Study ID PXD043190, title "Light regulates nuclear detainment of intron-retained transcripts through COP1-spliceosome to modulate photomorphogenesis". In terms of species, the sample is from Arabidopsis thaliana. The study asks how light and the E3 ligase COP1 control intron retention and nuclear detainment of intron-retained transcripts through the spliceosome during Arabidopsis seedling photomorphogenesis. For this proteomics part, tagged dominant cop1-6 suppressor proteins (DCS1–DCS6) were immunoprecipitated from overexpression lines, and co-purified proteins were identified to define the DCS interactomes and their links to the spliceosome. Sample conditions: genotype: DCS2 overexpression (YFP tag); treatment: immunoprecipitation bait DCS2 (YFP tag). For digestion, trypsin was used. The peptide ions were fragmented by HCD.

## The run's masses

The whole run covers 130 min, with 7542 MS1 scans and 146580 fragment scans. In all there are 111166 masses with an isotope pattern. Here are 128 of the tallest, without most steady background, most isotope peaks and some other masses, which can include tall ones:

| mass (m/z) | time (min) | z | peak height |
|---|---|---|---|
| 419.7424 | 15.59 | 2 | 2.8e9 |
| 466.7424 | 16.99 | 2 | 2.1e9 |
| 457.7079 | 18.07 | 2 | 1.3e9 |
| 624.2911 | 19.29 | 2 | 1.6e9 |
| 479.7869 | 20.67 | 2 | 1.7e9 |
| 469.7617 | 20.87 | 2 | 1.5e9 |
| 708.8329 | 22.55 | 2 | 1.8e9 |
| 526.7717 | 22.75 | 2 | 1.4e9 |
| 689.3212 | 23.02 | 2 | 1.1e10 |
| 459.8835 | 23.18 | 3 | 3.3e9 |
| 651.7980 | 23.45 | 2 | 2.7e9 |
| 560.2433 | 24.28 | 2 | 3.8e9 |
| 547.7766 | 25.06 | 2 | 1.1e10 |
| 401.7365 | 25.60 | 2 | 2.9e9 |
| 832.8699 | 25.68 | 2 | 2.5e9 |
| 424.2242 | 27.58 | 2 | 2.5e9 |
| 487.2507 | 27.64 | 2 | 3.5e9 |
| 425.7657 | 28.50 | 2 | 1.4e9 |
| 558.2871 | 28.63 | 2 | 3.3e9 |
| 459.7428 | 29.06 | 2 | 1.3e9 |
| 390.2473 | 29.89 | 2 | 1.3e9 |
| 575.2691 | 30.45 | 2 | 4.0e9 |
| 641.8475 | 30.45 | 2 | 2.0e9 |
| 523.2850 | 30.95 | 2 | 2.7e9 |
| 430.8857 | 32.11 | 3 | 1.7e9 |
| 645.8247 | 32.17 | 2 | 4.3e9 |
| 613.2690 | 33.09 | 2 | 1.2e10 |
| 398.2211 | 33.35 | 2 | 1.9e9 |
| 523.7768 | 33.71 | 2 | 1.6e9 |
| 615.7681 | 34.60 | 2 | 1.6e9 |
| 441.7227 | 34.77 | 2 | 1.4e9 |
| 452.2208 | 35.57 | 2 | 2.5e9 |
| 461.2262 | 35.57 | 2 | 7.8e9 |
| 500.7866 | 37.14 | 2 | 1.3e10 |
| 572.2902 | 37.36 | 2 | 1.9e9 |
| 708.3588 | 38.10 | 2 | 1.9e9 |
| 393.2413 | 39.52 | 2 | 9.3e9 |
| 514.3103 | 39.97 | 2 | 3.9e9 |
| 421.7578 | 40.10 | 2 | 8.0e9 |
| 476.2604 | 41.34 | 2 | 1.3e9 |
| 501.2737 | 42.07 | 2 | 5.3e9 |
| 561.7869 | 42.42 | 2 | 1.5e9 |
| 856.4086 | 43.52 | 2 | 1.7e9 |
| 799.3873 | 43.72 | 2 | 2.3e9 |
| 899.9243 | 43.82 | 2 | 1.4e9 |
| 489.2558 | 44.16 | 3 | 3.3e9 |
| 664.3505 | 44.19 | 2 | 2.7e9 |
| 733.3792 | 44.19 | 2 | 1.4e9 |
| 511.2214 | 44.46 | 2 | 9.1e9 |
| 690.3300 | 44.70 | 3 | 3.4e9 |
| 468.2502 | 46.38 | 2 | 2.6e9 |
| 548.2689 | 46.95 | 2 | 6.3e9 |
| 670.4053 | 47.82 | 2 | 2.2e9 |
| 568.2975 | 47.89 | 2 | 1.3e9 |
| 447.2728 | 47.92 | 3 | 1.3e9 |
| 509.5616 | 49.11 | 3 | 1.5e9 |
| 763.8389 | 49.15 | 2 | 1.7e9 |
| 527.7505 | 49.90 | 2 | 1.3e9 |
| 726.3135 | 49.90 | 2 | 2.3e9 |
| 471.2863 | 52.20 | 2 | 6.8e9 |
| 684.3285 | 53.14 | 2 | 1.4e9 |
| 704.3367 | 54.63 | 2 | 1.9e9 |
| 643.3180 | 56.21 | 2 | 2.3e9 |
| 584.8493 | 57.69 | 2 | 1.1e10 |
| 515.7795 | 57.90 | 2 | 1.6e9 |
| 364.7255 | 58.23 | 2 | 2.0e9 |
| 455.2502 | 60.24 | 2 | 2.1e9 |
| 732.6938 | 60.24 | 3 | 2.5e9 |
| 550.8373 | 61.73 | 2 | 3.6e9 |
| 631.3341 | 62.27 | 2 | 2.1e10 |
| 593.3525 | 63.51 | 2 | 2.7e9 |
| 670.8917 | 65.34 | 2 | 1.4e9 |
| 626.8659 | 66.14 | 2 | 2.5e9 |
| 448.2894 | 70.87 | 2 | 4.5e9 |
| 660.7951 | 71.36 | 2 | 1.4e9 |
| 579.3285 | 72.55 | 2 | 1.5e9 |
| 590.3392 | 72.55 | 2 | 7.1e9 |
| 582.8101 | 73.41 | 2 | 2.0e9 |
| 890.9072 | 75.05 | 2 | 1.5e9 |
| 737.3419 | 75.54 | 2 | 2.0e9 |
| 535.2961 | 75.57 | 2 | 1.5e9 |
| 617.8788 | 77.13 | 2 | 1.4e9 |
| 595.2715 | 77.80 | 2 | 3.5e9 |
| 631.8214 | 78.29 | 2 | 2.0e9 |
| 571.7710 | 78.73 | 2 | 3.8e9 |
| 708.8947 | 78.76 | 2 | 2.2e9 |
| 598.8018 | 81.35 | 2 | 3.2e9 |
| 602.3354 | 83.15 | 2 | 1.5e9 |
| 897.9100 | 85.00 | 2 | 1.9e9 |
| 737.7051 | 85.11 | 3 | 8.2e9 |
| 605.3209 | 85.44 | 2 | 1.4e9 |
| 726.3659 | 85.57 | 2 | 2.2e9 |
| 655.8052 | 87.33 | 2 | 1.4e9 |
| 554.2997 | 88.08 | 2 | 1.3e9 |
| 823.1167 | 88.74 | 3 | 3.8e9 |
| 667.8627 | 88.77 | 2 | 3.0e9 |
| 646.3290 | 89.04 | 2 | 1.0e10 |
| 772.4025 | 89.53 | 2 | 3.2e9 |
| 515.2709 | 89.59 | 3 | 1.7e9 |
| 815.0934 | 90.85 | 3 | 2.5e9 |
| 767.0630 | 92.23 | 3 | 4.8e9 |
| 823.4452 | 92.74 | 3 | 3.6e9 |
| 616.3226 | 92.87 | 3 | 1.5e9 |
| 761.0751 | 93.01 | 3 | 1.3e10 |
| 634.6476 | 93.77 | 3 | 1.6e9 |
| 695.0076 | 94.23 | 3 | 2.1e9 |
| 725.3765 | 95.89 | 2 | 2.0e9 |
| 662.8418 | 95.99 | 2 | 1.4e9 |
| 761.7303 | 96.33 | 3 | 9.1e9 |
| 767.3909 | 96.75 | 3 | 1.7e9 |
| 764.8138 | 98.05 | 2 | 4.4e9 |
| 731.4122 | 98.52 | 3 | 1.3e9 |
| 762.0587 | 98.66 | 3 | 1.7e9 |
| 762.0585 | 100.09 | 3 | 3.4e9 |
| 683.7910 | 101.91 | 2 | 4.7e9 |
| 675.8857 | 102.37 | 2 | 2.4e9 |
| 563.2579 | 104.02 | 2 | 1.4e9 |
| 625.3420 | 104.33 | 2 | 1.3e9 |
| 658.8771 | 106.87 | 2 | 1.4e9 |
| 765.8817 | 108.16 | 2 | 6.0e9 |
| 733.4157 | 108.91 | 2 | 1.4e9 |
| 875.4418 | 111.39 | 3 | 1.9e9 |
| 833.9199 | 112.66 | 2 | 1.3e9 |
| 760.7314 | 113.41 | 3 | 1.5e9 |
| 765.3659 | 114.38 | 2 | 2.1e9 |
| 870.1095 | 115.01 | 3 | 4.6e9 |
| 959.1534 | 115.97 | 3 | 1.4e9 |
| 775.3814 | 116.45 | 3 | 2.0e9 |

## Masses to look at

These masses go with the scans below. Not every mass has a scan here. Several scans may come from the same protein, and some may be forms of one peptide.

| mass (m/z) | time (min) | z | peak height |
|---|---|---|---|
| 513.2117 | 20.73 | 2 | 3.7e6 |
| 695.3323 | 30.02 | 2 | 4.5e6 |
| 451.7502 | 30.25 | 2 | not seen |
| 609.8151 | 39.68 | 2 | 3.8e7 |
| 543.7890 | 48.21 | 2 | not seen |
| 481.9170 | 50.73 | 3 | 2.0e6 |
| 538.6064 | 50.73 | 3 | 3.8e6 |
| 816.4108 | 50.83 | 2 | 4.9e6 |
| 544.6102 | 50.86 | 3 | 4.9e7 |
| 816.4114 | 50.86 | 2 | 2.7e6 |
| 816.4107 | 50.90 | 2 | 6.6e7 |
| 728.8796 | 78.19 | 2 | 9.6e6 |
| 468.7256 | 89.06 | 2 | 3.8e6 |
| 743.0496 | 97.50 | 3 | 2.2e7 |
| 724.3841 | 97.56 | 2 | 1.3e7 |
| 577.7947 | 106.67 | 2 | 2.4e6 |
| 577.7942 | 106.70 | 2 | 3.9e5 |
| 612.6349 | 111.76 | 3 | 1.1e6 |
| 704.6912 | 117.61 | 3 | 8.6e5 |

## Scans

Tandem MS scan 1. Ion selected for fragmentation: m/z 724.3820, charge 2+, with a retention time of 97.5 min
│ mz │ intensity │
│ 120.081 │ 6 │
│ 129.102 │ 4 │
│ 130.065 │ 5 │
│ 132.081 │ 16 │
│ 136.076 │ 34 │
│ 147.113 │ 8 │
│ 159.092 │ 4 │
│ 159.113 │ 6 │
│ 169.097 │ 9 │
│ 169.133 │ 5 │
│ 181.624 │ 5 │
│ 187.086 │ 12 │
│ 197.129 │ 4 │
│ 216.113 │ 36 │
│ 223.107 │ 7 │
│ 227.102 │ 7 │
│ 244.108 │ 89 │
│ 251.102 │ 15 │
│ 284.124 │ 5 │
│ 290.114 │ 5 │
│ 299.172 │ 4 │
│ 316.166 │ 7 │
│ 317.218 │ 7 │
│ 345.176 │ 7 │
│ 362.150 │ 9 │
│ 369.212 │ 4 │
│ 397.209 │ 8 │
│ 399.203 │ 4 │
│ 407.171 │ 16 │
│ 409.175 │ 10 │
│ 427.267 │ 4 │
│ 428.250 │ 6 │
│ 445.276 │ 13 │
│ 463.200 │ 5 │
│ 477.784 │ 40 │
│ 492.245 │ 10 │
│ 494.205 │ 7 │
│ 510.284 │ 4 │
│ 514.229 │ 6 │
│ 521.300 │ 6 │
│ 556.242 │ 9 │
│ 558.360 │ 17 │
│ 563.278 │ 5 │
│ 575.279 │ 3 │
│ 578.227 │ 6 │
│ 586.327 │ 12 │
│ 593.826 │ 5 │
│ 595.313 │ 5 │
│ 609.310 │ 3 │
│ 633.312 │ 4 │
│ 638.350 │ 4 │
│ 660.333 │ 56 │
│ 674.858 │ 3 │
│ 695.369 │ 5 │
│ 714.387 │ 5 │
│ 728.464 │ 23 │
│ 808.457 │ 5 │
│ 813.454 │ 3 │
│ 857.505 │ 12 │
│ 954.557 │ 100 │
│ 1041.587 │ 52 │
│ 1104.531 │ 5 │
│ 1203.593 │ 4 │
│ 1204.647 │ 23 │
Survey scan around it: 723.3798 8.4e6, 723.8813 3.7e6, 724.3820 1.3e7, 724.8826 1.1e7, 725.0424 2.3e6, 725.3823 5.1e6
Candidate peptides:
1. GWYSPEGIIQGIK	almost certain, 99%
From: PYK10-binding protein 1 (PBP1, O04314)
Annotated peaks: 954.557: y9, 244.108: b2, 1041.587: y10, 477.784: y9²⁺, 216.113: a2, 136.076: immonium Y, 728.464: y7, 1204.647: y11, 558.360: y5, 407.171: b3, 251.102: internal-YS, 445.276: y4, 857.505: y8, 147.113: y1, 397.209: internal-PEGI, 227.102: internal-PE, 317.218: y3, 494.205: b4, 223.107: internal-YS-CO, 521.300: y10²⁺, 428.250: y4-NH3, 593.826: y11-H2O²⁺, 284.124: internal-PEG, 159.092: immonium W, 638.350: internal-PEGIIQ, 129.102: y1-H2O, 427.267: y4-H2O, 299.172: internal-IQG

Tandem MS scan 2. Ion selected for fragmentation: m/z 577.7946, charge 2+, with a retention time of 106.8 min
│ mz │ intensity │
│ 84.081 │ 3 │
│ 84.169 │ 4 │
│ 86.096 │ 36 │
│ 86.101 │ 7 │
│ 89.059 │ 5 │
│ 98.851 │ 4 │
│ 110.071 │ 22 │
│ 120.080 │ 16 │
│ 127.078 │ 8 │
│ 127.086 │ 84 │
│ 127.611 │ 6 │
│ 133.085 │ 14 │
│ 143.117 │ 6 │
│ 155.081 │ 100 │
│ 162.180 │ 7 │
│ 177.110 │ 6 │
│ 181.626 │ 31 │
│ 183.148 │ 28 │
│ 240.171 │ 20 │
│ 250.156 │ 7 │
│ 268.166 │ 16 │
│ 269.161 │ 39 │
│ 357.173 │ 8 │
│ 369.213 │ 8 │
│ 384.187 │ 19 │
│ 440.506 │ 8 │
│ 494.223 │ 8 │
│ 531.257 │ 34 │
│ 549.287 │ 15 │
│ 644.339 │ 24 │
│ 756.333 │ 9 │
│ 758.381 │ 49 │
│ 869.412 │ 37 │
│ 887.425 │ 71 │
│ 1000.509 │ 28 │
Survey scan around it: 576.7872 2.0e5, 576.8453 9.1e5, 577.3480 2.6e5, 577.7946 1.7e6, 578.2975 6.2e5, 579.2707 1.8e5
Candidate peptides:
1. GPIENLFDHI	about even, 50%
2. GPIENLFDHL	about even, 50%
I/L variants: identical fragment masses.
From: Chlorophyll a-b binding protein 2.4, chloroplastic (LHCB2.4, Q9XF87) (or a close relative)
Annotated peaks (best match): 155.081: b2, 127.086: a2, 887.425: y7, 758.381: y6, 269.161: y2, 869.412: b8-NH3, 86.096: immonium L/I, 531.257: y4, 1000.509: y8, 644.339: y5, 110.071: immonium H, 240.171: a3, 384.187: y3, 268.166: b3, 120.080: immonium F, 549.287: y9²⁺, 494.223: b5-NH3, 250.156: b3-H2O

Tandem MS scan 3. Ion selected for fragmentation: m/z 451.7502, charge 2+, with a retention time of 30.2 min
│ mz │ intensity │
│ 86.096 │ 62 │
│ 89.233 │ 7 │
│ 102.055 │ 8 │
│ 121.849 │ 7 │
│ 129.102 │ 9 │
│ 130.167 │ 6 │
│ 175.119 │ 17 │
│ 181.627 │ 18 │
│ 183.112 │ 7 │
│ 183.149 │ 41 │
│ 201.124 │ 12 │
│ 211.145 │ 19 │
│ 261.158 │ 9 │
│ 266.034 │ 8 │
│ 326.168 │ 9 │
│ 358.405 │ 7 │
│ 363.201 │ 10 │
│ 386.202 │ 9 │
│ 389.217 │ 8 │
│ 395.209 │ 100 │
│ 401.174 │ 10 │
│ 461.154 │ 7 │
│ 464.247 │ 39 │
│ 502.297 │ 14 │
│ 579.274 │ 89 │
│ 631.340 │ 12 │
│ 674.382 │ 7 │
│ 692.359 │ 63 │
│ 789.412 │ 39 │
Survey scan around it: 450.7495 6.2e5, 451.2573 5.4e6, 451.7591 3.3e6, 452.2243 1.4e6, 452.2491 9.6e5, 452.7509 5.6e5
Candidate peptides:
1. IPLDTSTR	almost certain, 99%
From: Cleavage and polyadenylation specificity factor subunit 1 (CPSF160, Q9FGR0)
Annotated peaks: 395.209: y7²⁺, 579.274: y5, 692.359: y6, 86.096: immonium L/I, 183.149: a2, 789.412: y7, 464.247: y4, 211.145: b2, 175.119: y1, 363.201: y3, 386.202: y7-H2O²⁺

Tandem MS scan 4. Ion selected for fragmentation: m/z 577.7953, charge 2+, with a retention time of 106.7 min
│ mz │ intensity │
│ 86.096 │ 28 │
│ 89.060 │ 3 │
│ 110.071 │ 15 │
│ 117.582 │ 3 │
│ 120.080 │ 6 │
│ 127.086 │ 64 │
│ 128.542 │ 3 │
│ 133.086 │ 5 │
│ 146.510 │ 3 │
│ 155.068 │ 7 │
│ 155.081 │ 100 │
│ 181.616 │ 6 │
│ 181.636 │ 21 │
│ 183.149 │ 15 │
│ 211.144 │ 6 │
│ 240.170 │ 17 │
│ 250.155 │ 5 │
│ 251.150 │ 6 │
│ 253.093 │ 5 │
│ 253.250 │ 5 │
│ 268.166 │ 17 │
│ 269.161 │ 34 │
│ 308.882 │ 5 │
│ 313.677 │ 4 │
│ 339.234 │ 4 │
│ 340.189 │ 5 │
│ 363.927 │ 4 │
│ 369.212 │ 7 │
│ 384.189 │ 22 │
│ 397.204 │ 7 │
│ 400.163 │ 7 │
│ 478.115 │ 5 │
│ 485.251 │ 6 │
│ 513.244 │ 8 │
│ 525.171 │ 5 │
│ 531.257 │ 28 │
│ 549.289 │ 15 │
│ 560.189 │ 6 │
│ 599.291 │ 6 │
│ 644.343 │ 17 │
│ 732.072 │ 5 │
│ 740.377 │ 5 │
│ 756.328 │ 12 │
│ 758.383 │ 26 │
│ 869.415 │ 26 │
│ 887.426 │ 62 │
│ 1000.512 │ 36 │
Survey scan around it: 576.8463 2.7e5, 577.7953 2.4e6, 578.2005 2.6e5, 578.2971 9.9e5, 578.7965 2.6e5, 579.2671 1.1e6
Candidate peptides:
1. GPIENLFDHI	about even, 50%
2. GPIENLFDHL	about even, 50%
I/L variants: identical fragment masses.
From: Chlorophyll a-b binding protein 2.4, chloroplastic (LHCB2.4, Q9XF87) (or a close relative)
Annotated peaks (best match): 155.081: b2, 127.086: a2, 887.426: y7, 1000.512: y8, 269.161: y2, 86.096: immonium L/I, 531.257: y4, 758.383: y6, 384.189: y3, 240.170: a3, 268.166: b3, 644.343: y5, 549.289: y9²⁺, 183.149: internal-PI-CO, 110.071: immonium H, 513.244: y4-H2O, 397.204: b4, 400.163: internal-FDH, 369.212: a4, 251.150: y2-H2O, 120.080: immonium F, 211.144: internal-PI, 340.189: internal-PIE, 250.155: b3-H2O, 740.377: y6-H2O, 253.093: internal-DH

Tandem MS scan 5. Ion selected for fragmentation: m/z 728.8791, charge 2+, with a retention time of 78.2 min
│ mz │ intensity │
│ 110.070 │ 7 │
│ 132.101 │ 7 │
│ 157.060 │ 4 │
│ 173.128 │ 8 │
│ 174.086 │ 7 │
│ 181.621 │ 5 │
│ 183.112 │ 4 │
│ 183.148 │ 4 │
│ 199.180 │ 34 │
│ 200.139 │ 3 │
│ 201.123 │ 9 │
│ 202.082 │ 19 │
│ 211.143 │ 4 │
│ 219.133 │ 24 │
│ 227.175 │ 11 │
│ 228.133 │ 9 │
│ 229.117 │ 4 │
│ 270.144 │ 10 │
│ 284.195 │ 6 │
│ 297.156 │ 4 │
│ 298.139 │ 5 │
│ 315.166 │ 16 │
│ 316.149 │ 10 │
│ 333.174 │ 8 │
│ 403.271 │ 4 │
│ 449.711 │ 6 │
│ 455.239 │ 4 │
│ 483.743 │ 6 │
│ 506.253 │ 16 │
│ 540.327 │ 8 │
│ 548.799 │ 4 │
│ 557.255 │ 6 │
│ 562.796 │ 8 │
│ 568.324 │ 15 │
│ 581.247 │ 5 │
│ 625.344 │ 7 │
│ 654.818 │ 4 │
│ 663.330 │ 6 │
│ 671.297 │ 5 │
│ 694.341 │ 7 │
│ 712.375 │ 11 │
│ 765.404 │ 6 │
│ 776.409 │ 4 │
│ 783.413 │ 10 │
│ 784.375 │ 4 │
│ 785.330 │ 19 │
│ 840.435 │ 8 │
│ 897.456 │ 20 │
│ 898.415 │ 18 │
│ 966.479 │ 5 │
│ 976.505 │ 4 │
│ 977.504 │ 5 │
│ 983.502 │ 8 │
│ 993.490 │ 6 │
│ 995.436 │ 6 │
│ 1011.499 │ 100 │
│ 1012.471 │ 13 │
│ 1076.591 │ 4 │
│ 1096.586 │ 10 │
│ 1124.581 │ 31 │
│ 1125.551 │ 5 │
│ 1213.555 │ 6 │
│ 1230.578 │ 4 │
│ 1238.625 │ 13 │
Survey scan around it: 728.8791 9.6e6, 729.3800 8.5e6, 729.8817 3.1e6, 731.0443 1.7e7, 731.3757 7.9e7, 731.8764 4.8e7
Candidate peptides:
1. IIGFHGSAGGNLNSL	almost certain, 99%
From: PYK10-binding protein 1 (PBP1, O04314)
Annotated peaks: 1011.499: b11, 199.180: a2, 1124.581: b12, 219.133: y2, 897.456: b10, 202.082: internal-NS, 315.166: y3-H2O, 506.253: b11²⁺, 568.324: b5, 1238.625: b13, 712.375: b7, 227.175: b2, 1096.586: a12, 783.413: b8, 316.149: y3-NH3, 201.123: y2-H2O, 228.133: internal-NL, 840.435: b9, 983.502: a11, 540.327: a5, 562.796: b12²⁺, 333.174: y3, 132.101: y1, 625.344: b6, 174.086: internal-NS-CO, 110.070: immonium H, 1213.555: y13-NH3, 663.330: b14²⁺, 993.490: b11-H2O, 765.404: b8-H2O, 284.195: b3, 654.818: b14-NH3²⁺, 1230.578: y13, 455.239: internal-IGFH, 200.139: internal-NL-CO

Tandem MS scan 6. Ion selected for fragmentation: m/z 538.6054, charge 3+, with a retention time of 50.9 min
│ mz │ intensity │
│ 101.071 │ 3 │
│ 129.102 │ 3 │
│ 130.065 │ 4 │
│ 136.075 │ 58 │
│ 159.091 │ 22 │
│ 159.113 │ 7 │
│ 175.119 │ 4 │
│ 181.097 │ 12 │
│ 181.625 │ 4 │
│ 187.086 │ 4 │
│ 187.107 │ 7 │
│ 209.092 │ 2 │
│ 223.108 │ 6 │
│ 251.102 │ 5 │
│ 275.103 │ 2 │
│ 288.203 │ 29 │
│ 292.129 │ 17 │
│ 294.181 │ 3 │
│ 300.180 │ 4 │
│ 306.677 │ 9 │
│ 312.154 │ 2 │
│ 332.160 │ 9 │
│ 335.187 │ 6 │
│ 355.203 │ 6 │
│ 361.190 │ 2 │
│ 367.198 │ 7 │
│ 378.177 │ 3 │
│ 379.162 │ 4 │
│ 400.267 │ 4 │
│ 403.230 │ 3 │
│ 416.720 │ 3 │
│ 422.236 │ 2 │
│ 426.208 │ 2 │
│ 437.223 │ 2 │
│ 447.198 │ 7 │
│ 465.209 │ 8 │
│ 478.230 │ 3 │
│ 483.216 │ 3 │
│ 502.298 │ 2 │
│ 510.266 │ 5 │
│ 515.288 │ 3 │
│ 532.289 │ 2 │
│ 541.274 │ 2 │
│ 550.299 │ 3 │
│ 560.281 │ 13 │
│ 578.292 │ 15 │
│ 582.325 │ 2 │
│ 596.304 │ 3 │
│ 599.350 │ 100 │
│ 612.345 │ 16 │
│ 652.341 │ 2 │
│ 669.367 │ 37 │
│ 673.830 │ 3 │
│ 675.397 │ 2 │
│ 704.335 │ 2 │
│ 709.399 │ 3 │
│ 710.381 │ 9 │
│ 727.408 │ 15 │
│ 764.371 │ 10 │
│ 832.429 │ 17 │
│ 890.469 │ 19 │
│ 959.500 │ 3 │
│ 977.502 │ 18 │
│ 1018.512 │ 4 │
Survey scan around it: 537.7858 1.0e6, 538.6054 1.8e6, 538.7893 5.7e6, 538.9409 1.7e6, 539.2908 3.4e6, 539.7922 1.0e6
Candidate peptides:
1. ST(-18.01)PQSIWYGPDRPK	about even, 55%
2. S(-18.01)TPQSIWYGPDRPK	less likely, 30%
3. something unlisted	less likely, 15%
Localization is not certain.
From: Chlorophyll a-b binding protein 2.4, chloroplastic (LHCB2.4, Q9XF87) (or a close relative)
Annotated peaks (best match): 136.075: immonium Y, 669.367: y6, 159.091: immonium W, 832.429: y7, 612.345: y5, 578.292: b6-H2O, 764.371: b7-H2O, 306.677: y5²⁺, 465.209: b5-H2O, 335.187: y6²⁺, 379.162: b4-NH3, 1018.512: y8, 400.267: y3, 416.720: y7²⁺, 378.177: b4-H2O, 515.288: y4, 129.102: y1-H2O, 483.216: b5, 101.071: immonium Q, 596.304: b6, 426.208: internal-GPDR, 652.341: y6-NH3

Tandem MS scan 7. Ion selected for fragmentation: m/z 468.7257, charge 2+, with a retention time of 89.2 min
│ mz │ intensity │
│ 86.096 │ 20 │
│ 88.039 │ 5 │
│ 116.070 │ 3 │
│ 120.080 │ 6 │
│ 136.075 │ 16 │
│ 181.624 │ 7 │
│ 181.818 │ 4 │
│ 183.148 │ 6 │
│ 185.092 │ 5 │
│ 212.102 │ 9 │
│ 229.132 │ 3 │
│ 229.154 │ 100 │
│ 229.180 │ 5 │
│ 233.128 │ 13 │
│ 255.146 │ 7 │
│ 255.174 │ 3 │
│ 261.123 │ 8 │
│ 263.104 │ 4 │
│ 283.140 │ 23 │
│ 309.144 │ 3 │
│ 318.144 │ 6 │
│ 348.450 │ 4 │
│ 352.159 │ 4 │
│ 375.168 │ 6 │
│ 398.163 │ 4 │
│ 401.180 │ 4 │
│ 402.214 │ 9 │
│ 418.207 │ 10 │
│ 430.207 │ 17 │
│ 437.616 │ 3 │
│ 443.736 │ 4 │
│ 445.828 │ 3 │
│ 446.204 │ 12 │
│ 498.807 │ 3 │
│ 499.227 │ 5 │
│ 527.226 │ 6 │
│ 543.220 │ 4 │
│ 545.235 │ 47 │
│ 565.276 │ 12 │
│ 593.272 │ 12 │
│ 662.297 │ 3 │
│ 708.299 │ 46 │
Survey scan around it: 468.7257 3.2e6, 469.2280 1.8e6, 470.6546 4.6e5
Candidate peptides:
1. YPGGAFDPL	almost certain, 98%
From: Chlorophyll a-b binding protein 2.4, chloroplastic (LHCB2.4, Q9XF87) (or a close relative)
Annotated peaks: 229.154: y2, 545.235: internal-PGGAFD, 708.299: b7, 283.140: internal-PGGA, 86.096: immonium L/I, 430.207: internal-PGGAF, 136.075: immonium Y, 233.128: a2, 446.204: b5, 565.276: a6, 593.272: b6, 418.207: a5, 212.102: internal-PGG, 261.123: b2, 318.144: b3, 375.168: b4, 120.080: immonium F, 88.039: immonium D, 263.104: internal-FD

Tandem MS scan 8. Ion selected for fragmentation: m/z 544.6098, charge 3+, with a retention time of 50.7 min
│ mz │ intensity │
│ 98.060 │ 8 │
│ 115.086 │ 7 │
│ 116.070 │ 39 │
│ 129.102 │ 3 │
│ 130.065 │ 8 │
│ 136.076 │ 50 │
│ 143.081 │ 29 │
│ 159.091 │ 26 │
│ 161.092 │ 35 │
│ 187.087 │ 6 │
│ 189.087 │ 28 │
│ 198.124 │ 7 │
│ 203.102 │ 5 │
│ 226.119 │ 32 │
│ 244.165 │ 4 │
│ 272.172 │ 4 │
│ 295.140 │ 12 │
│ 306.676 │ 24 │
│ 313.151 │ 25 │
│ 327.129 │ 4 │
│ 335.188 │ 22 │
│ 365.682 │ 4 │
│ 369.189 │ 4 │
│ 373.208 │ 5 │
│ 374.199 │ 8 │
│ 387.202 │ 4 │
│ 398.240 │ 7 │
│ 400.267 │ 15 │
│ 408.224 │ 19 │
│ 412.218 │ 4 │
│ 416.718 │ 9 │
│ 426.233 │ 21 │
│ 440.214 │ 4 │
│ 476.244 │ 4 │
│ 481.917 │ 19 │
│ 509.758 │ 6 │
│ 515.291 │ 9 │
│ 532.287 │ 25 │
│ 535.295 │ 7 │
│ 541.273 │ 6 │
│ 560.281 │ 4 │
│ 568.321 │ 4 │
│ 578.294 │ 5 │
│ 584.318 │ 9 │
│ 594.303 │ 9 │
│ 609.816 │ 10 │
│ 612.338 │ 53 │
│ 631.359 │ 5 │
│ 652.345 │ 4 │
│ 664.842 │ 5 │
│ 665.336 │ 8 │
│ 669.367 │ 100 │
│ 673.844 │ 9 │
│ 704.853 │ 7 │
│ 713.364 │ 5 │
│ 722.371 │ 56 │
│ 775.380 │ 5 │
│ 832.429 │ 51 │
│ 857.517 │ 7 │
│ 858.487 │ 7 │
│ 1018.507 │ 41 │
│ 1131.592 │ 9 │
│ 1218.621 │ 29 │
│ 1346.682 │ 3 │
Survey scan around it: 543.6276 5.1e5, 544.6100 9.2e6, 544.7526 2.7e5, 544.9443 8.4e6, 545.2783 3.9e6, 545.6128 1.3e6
Candidate peptides:
1. STPQSIWYGPDRPK	almost certain, 99%
From: Chlorophyll a-b binding protein 2.4, chloroplastic (LHCB2.4, Q9XF87) (or a close relative)
Annotated peaks: 669.367: y6, 722.371: y12²⁺, 832.429: y7, 136.076: immonium Y, 1018.507: y8, 161.092: a2, 226.119: internal-PQ, 1218.621: y10, 189.087: b2, 159.091: immonium W, 313.151: internal-PQS, 306.676: y5²⁺, 335.188: y6²⁺, 426.233: internal-PQSI, 481.917: y12³⁺, 400.267: y3, 295.140: internal-PQS-H2O, 609.816: y10²⁺, 515.291: y4, 673.844: y11²⁺, 416.718: y7²⁺, 1131.592: y9, 665.336: y11-NH3²⁺, 198.124: internal-PQ-CO, 509.758: y8²⁺, 664.842: y11-H2O²⁺, 713.364: y12-H2O²⁺, 775.380: internal-PQSIWY, 244.165: y2, 369.189: internal-PDR, 387.202: internal-SIW, 652.345: y6-NH3, 1346.682: y11, 129.102: y1-H2O

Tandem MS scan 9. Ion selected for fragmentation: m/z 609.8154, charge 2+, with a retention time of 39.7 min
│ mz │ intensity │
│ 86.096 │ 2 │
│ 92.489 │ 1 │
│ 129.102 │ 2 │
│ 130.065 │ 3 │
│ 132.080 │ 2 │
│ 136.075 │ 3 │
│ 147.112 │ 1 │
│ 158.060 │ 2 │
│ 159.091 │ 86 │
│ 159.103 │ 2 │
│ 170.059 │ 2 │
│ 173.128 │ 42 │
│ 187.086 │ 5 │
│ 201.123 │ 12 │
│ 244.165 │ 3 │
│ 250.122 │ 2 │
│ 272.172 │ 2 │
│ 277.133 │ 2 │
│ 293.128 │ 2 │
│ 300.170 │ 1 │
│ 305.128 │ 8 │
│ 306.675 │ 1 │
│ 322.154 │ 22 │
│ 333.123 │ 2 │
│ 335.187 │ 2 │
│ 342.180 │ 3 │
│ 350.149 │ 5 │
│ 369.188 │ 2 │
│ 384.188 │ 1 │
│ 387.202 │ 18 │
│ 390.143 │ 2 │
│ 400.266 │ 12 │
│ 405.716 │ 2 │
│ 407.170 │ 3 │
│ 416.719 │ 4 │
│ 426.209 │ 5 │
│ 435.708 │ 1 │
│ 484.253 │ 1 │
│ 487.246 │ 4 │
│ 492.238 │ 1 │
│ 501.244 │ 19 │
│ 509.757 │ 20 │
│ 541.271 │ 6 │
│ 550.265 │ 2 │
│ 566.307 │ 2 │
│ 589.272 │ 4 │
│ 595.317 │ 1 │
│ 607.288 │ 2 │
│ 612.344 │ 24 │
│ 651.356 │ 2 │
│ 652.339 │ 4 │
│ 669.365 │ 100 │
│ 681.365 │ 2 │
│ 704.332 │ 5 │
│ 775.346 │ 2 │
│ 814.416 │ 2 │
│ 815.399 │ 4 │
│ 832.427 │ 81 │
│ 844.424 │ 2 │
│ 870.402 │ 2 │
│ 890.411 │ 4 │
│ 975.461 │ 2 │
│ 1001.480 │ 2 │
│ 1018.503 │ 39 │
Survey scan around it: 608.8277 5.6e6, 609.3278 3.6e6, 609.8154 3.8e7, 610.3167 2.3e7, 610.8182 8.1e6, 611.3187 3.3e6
Relative to scan 8, this peptide measures about 413.19 Da lighter. The peaks in common include that scan's y3, y5²⁺, y6, y6²⁺, y7, y7²⁺, y8 and y8²⁺.
Candidate peptides:
1. SIWYGPDRPK	almost certain, 99%
From: Chlorophyll a-b binding protein 2.4, chloroplastic (LHCB2.4, Q9XF87) (or a close relative)
Annotated peaks: 669.365: y6, 159.091: immonium W, 832.427: y7, 173.128: a2, 1018.503: y8, 612.344: y5, 322.154: internal-WY-CO, 509.757: y8²⁺, 501.244: y8-NH3²⁺, 387.202: b3, 201.123: b2, 400.266: y3, 350.149: internal-WY, 704.332: b6, 426.209: internal-GPDR, 416.719: y7²⁺, 589.272: b5-H2O, 652.339: y6-NH3, 815.399: y7-NH3, 407.170: internal-WYG, 244.165: y2, 136.075: immonium Y, 369.188: b3-H2O, 335.187: y6²⁺, 86.096: immonium L/I, 651.356: y6-H2O, 1001.480: y8-NH3, 272.172: internal-IW-CO, 975.461: b8, 814.416: y7-H2O, 550.265: b4, 129.102: y1-H2O, 607.288: b5, 300.170: internal-IW, 147.112: y1, 306.675: y5²⁺, 595.317: y5-NH3

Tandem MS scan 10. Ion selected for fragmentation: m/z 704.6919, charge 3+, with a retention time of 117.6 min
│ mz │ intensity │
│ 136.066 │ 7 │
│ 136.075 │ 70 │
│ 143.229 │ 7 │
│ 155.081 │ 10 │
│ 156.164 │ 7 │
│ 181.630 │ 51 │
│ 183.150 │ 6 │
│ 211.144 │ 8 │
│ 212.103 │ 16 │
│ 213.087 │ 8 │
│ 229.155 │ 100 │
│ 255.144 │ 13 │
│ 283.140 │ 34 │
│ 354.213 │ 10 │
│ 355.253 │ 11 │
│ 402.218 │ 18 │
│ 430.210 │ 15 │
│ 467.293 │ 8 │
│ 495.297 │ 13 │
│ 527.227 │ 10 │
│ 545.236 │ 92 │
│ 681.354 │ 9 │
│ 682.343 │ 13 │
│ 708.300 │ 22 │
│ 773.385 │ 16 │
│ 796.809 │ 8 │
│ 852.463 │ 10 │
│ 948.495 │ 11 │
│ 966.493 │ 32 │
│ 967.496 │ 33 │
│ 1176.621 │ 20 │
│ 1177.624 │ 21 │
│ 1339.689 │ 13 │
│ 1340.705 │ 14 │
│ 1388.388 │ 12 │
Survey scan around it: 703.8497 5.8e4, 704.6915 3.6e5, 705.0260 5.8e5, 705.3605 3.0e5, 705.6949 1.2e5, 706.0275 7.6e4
Candidate peptides:
1. IGGGPLGEGLDPLYPGGAFDPL	highly likely, 90%
From: Chlorophyll a-b binding protein 2.4, chloroplastic (LHCB2.4, Q9XF87) (or a close relative)
Annotated peaks: 229.155: y2, 545.236: internal-PGGAFD, 136.075: immonium Y, 283.140: internal-PGGA, 967.496: b11 isotope, 966.493: b11, 1177.624: b13 isotope, 1176.621: b13, 212.103: internal-GGP, 773.385: y8, 430.210: internal-PGGAF, 1339.689: b14, 495.297: b6, 948.495: b11-H2O, 681.354: b8, 211.144: y2-H2O

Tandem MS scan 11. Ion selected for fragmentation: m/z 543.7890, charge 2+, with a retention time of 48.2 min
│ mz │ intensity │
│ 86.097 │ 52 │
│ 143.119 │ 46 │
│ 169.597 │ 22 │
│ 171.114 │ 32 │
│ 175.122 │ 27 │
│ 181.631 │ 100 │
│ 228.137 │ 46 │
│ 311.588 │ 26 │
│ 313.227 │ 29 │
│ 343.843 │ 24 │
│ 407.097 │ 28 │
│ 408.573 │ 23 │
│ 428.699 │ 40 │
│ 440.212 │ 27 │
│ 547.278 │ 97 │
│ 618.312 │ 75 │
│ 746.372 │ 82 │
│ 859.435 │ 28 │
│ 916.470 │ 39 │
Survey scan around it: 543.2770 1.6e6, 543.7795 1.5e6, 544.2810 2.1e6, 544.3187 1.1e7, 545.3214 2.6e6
Candidate peptides:
1. VAGLQAPSMGR	almost certain, 99%
From: Ribonuclease TUDOR 2 (TSN2, Q9FLT0)
Annotated peaks: 547.278: y5, 746.372: y7, 618.312: y6, 86.097: immonium L/I, 228.137: b3, 143.119: a2, 916.470: y9, 171.114: b2, 859.435: y8, 175.122: y1

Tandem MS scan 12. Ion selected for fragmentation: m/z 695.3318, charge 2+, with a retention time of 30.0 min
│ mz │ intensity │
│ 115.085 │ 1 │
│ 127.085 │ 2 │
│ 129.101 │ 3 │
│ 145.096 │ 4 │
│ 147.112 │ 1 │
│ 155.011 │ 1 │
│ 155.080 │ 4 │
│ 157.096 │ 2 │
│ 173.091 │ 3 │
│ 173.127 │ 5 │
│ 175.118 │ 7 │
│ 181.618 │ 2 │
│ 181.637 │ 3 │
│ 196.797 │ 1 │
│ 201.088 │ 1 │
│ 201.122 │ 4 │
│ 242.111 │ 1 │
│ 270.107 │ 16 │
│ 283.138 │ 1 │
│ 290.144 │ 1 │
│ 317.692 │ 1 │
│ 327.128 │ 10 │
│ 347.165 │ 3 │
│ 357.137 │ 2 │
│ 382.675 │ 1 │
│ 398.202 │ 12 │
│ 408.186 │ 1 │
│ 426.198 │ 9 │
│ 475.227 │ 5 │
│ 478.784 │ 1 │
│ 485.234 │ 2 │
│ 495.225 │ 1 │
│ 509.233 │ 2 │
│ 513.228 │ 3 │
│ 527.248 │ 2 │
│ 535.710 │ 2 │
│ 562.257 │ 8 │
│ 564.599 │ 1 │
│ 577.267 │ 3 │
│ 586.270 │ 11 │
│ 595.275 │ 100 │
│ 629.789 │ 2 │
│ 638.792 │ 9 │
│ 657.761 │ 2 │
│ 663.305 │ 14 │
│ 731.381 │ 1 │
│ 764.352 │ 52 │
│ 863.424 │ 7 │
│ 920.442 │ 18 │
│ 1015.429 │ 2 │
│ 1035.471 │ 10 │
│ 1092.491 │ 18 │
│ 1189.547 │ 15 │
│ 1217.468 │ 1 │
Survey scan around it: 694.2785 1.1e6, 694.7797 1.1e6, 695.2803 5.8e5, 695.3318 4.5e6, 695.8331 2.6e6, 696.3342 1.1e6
Candidate peptides:
1. ISPGDGVTTSGAGDR	almost certain, 99%
From: Ribonuclease TUDOR 2 (TSN2, Q9FLT0)
Annotated peaks: 595.275: y13²⁺, 764.352: y8, 1092.491: y12, 920.442: y10, 270.107: internal-PGD, 1189.547: y13, 663.305: y7, 586.270: y13-H2O²⁺, 1035.471: y11, 327.128: internal-PGDG, 638.792: y14²⁺, 426.198: internal-PGDGV, 562.257: y6, 175.118: y1, 863.424: y9, 475.227: y5, 173.127: a2, 201.122: b2, 155.080: internal-PG, 129.101: internal-GV-CO, 347.165: y3, 629.789: y14-H2O²⁺, 509.233: b6-H2O, 127.085: internal-PG-CO, 527.248: b6, 357.137: internal-SPGD, 157.096: internal-GV, 290.144: y2, 382.675: y8²⁺

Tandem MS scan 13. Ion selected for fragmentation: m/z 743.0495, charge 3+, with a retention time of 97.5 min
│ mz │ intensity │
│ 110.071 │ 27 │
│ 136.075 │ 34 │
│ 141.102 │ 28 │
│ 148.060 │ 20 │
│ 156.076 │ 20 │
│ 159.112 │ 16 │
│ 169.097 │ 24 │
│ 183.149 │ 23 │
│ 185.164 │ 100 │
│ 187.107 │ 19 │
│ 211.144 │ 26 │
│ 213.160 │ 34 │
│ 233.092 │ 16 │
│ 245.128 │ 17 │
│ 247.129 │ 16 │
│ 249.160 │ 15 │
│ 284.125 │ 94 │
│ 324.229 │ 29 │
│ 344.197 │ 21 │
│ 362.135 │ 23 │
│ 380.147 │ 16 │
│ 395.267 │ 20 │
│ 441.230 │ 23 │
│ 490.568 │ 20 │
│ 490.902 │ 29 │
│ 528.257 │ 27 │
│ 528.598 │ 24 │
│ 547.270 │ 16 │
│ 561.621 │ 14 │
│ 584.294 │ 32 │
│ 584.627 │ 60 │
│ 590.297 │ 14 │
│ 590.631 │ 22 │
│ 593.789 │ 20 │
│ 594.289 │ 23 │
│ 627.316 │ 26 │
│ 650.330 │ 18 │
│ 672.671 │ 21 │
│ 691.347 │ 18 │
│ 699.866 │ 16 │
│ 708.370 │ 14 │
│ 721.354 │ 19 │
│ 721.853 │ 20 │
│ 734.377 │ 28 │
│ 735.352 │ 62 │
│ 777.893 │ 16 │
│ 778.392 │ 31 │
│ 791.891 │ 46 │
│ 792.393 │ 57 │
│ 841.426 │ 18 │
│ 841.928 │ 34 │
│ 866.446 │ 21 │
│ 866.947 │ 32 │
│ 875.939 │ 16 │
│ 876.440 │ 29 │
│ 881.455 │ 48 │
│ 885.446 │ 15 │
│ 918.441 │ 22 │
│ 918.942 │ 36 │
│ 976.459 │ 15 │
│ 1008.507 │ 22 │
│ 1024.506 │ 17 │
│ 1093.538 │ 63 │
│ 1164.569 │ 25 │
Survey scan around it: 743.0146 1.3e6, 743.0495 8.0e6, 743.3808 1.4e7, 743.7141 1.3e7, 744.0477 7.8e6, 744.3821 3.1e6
Candidate peptides:
1. VLPADPFVINHPDEHLVSVE	more likely than not, 80%
2. something unlisted	less likely, 20%
From: PYK10-binding protein 1 (PBP1, O04314), if the peptide is right
Annotated peaks: 185.164: a2, 213.160: b2, 841.928: b15²⁺ isotope, 866.947: y15²⁺ isotope, 110.071: immonium H, 866.446: y15²⁺, 148.060: y1, 841.426: b15²⁺, 1024.506: y9, 247.129: y2, 699.866: b13-NH3²⁺, 708.370: b13²⁺

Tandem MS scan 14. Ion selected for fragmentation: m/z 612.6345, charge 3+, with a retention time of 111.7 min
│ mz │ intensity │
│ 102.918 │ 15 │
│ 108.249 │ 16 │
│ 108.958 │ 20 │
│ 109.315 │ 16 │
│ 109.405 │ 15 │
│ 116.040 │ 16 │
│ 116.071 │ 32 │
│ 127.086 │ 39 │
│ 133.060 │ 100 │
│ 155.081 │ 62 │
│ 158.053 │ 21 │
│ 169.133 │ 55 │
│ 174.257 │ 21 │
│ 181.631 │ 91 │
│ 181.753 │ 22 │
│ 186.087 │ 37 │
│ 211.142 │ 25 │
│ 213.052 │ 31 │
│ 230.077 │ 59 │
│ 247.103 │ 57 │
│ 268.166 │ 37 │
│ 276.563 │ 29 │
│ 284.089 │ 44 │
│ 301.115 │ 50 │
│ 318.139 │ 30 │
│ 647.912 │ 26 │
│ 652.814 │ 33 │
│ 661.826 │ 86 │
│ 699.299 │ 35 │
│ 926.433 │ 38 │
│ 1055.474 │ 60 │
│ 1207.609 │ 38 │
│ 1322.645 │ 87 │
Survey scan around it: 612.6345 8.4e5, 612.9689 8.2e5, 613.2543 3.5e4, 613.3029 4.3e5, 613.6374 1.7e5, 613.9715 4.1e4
Candidate peptides:
1. GPIENLFDHIADPVANN	about even, 45%
2. GPIENLFDHLADPVANN	about even, 45%
I/L variants: identical fragment masses.
From: Chlorophyll a-b binding protein 2.4, chloroplastic (LHCB2.4, Q9XF87) (or a close relative)
Annotated peaks (best match): 133.060: y1, 1322.645: b12, 661.826: b12²⁺, 155.081: b2, 230.077: y2-NH3, 247.103: y2, 301.115: y3-NH3, 127.086: a2, 1207.609: b11, 268.166: b3, 186.087: internal-AN, 652.814: b12-H2O²⁺, 318.139: y3, 211.142: internal-PI

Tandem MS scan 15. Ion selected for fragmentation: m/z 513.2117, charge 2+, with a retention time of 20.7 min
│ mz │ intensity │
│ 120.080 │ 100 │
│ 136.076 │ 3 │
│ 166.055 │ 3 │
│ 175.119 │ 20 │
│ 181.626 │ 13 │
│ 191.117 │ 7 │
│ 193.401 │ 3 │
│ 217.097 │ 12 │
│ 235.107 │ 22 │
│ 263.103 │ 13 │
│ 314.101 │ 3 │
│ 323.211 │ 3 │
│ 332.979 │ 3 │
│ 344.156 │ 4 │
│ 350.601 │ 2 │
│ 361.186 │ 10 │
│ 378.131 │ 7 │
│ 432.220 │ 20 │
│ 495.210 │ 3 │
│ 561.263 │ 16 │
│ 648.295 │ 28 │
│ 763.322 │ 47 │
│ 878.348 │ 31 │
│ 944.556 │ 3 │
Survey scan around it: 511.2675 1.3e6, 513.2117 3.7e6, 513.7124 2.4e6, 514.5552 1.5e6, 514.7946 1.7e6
Candidate peptides:
1. FDDSEAADR	almost certain, 99%
From: Lon protease homolog 2, peroxisomal (LON2, O64948)
Annotated peaks: 120.080: immonium F, 763.322: y7, 878.348: y8, 648.295: y6, 235.107: a2, 432.220: y4, 175.119: y1, 561.263: y5, 263.103: b2, 361.186: y3, 378.131: b3, 344.156: y3-NH3

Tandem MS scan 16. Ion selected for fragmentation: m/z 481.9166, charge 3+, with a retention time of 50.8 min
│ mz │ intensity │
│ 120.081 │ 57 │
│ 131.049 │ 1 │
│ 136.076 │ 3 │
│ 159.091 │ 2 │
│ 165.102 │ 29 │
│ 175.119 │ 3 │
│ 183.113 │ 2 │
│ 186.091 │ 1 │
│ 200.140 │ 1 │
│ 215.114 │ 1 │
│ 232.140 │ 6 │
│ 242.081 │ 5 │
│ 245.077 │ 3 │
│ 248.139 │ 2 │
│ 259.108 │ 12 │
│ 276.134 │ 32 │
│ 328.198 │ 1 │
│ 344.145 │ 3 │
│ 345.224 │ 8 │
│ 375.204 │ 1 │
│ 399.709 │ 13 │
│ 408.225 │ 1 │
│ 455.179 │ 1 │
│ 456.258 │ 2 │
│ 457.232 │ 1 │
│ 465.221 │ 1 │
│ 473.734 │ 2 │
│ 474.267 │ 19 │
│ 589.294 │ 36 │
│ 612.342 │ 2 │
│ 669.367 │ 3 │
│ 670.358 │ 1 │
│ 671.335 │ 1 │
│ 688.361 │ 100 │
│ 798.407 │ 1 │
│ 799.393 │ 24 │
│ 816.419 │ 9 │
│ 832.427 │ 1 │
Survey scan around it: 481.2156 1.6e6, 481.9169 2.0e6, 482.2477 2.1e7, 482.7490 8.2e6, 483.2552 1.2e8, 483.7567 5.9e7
Compared with scan 9, this peptide measures about 225.11 Da heavier. Recurring here: that scan's y5, y6 and y7.
Candidate peptides:
1. PQSIWYGPDRPK	about even, 60%
2. GDGGGGKDRIDALGR	less likely, 10%
3. something unlisted	less likely, 30%
More than one sequence is compatible with the scan.
From: Chlorophyll a-b binding protein 2.4, chloroplastic (LHCB2.4, Q9XF87) (or a close relative), if the peptide is right
Annotated peaks (best match): 669.367: y6, 136.076: immonium Y, 612.342: y5, 159.091: immonium W, 832.427: y7, 408.225: b4-H2O

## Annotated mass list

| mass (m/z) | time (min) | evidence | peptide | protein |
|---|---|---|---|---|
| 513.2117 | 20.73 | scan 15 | FDDSEAADR | LON2 |
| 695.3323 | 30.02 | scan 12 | ISPGDGVTTSGAGDR | TSN2 |
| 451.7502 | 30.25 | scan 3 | IPLDTSTR | CPSF160 |
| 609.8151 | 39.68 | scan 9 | SIWYGPDRPK | LHCB2.4 (or a close relative) |
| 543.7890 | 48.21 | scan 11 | VAGLQAPSMGR | TSN2 |
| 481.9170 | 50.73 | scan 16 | PQSIWYGPDRPK (uncertain) | LHCB2.4 (or a close relative), if the peptide is right |
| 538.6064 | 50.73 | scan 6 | ST(-18.01)PQSIWYGPDRPK (site uncertain) | LHCB2.4 (or a close relative) |
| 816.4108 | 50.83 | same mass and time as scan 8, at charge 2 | STPQSIWYGPDRPK | LHCB2.4 (or a close relative) |
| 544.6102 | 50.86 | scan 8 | STPQSIWYGPDRPK | LHCB2.4 (or a close relative) |
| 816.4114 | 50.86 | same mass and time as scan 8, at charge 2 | STPQSIWYGPDRPK | LHCB2.4 (or a close relative) |
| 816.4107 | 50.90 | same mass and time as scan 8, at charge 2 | STPQSIWYGPDRPK | LHCB2.4 (or a close relative) |
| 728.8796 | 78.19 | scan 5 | IIGFHGSAGGNLNSL | PBP1 |
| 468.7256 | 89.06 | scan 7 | YPGGAFDPL | LHCB2.4 (or a close relative) |
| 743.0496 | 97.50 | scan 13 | VLPADPFVINHPDEHLVSVE (uncertain) | PBP1, if the peptide is right |
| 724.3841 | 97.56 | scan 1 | GWYSPEGIIQGIK | PBP1 |
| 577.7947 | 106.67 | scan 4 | GPIENLFDHI (I or L uncertain) | LHCB2.4 (or a close relative) |
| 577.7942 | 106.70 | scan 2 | GPIENLFDHI (I or L uncertain) | LHCB2.4 (or a close relative) |
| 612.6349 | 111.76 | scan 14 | GPIENLFDHIADPVANN (I or L uncertain) | LHCB2.4 (or a close relative) |
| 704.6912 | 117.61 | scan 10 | IGGGPLGEGLDPLYPGGAFDPL | LHCB2.4 (or a close relative) |

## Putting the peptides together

- Scans 1 and 5: 2 peptides of PYK10-binding protein 1 (PBP1, O04314). These scans cover residues 82-94 and 122-136 of its 298 residues. Scan 13 may belong here too.
- Scans 2, 4, 6, 7, 8, 9, 10 and 14: 6 peptides of Chlorophyll a-b binding protein 2.4, chloroplastic (LHCB2.4, Q9XF87). These scans cover residues 44-57, 177-198 and 238-254 of its 266 residues. Each could also come from a close relative. Scan 16 may belong here too.
- Scans 11 and 12: 2 peptides of Ribonuclease TUDOR 2 (TSN2, Q9FLT0). These scans cover residues 218-228 and 464-478 of its 985 residues.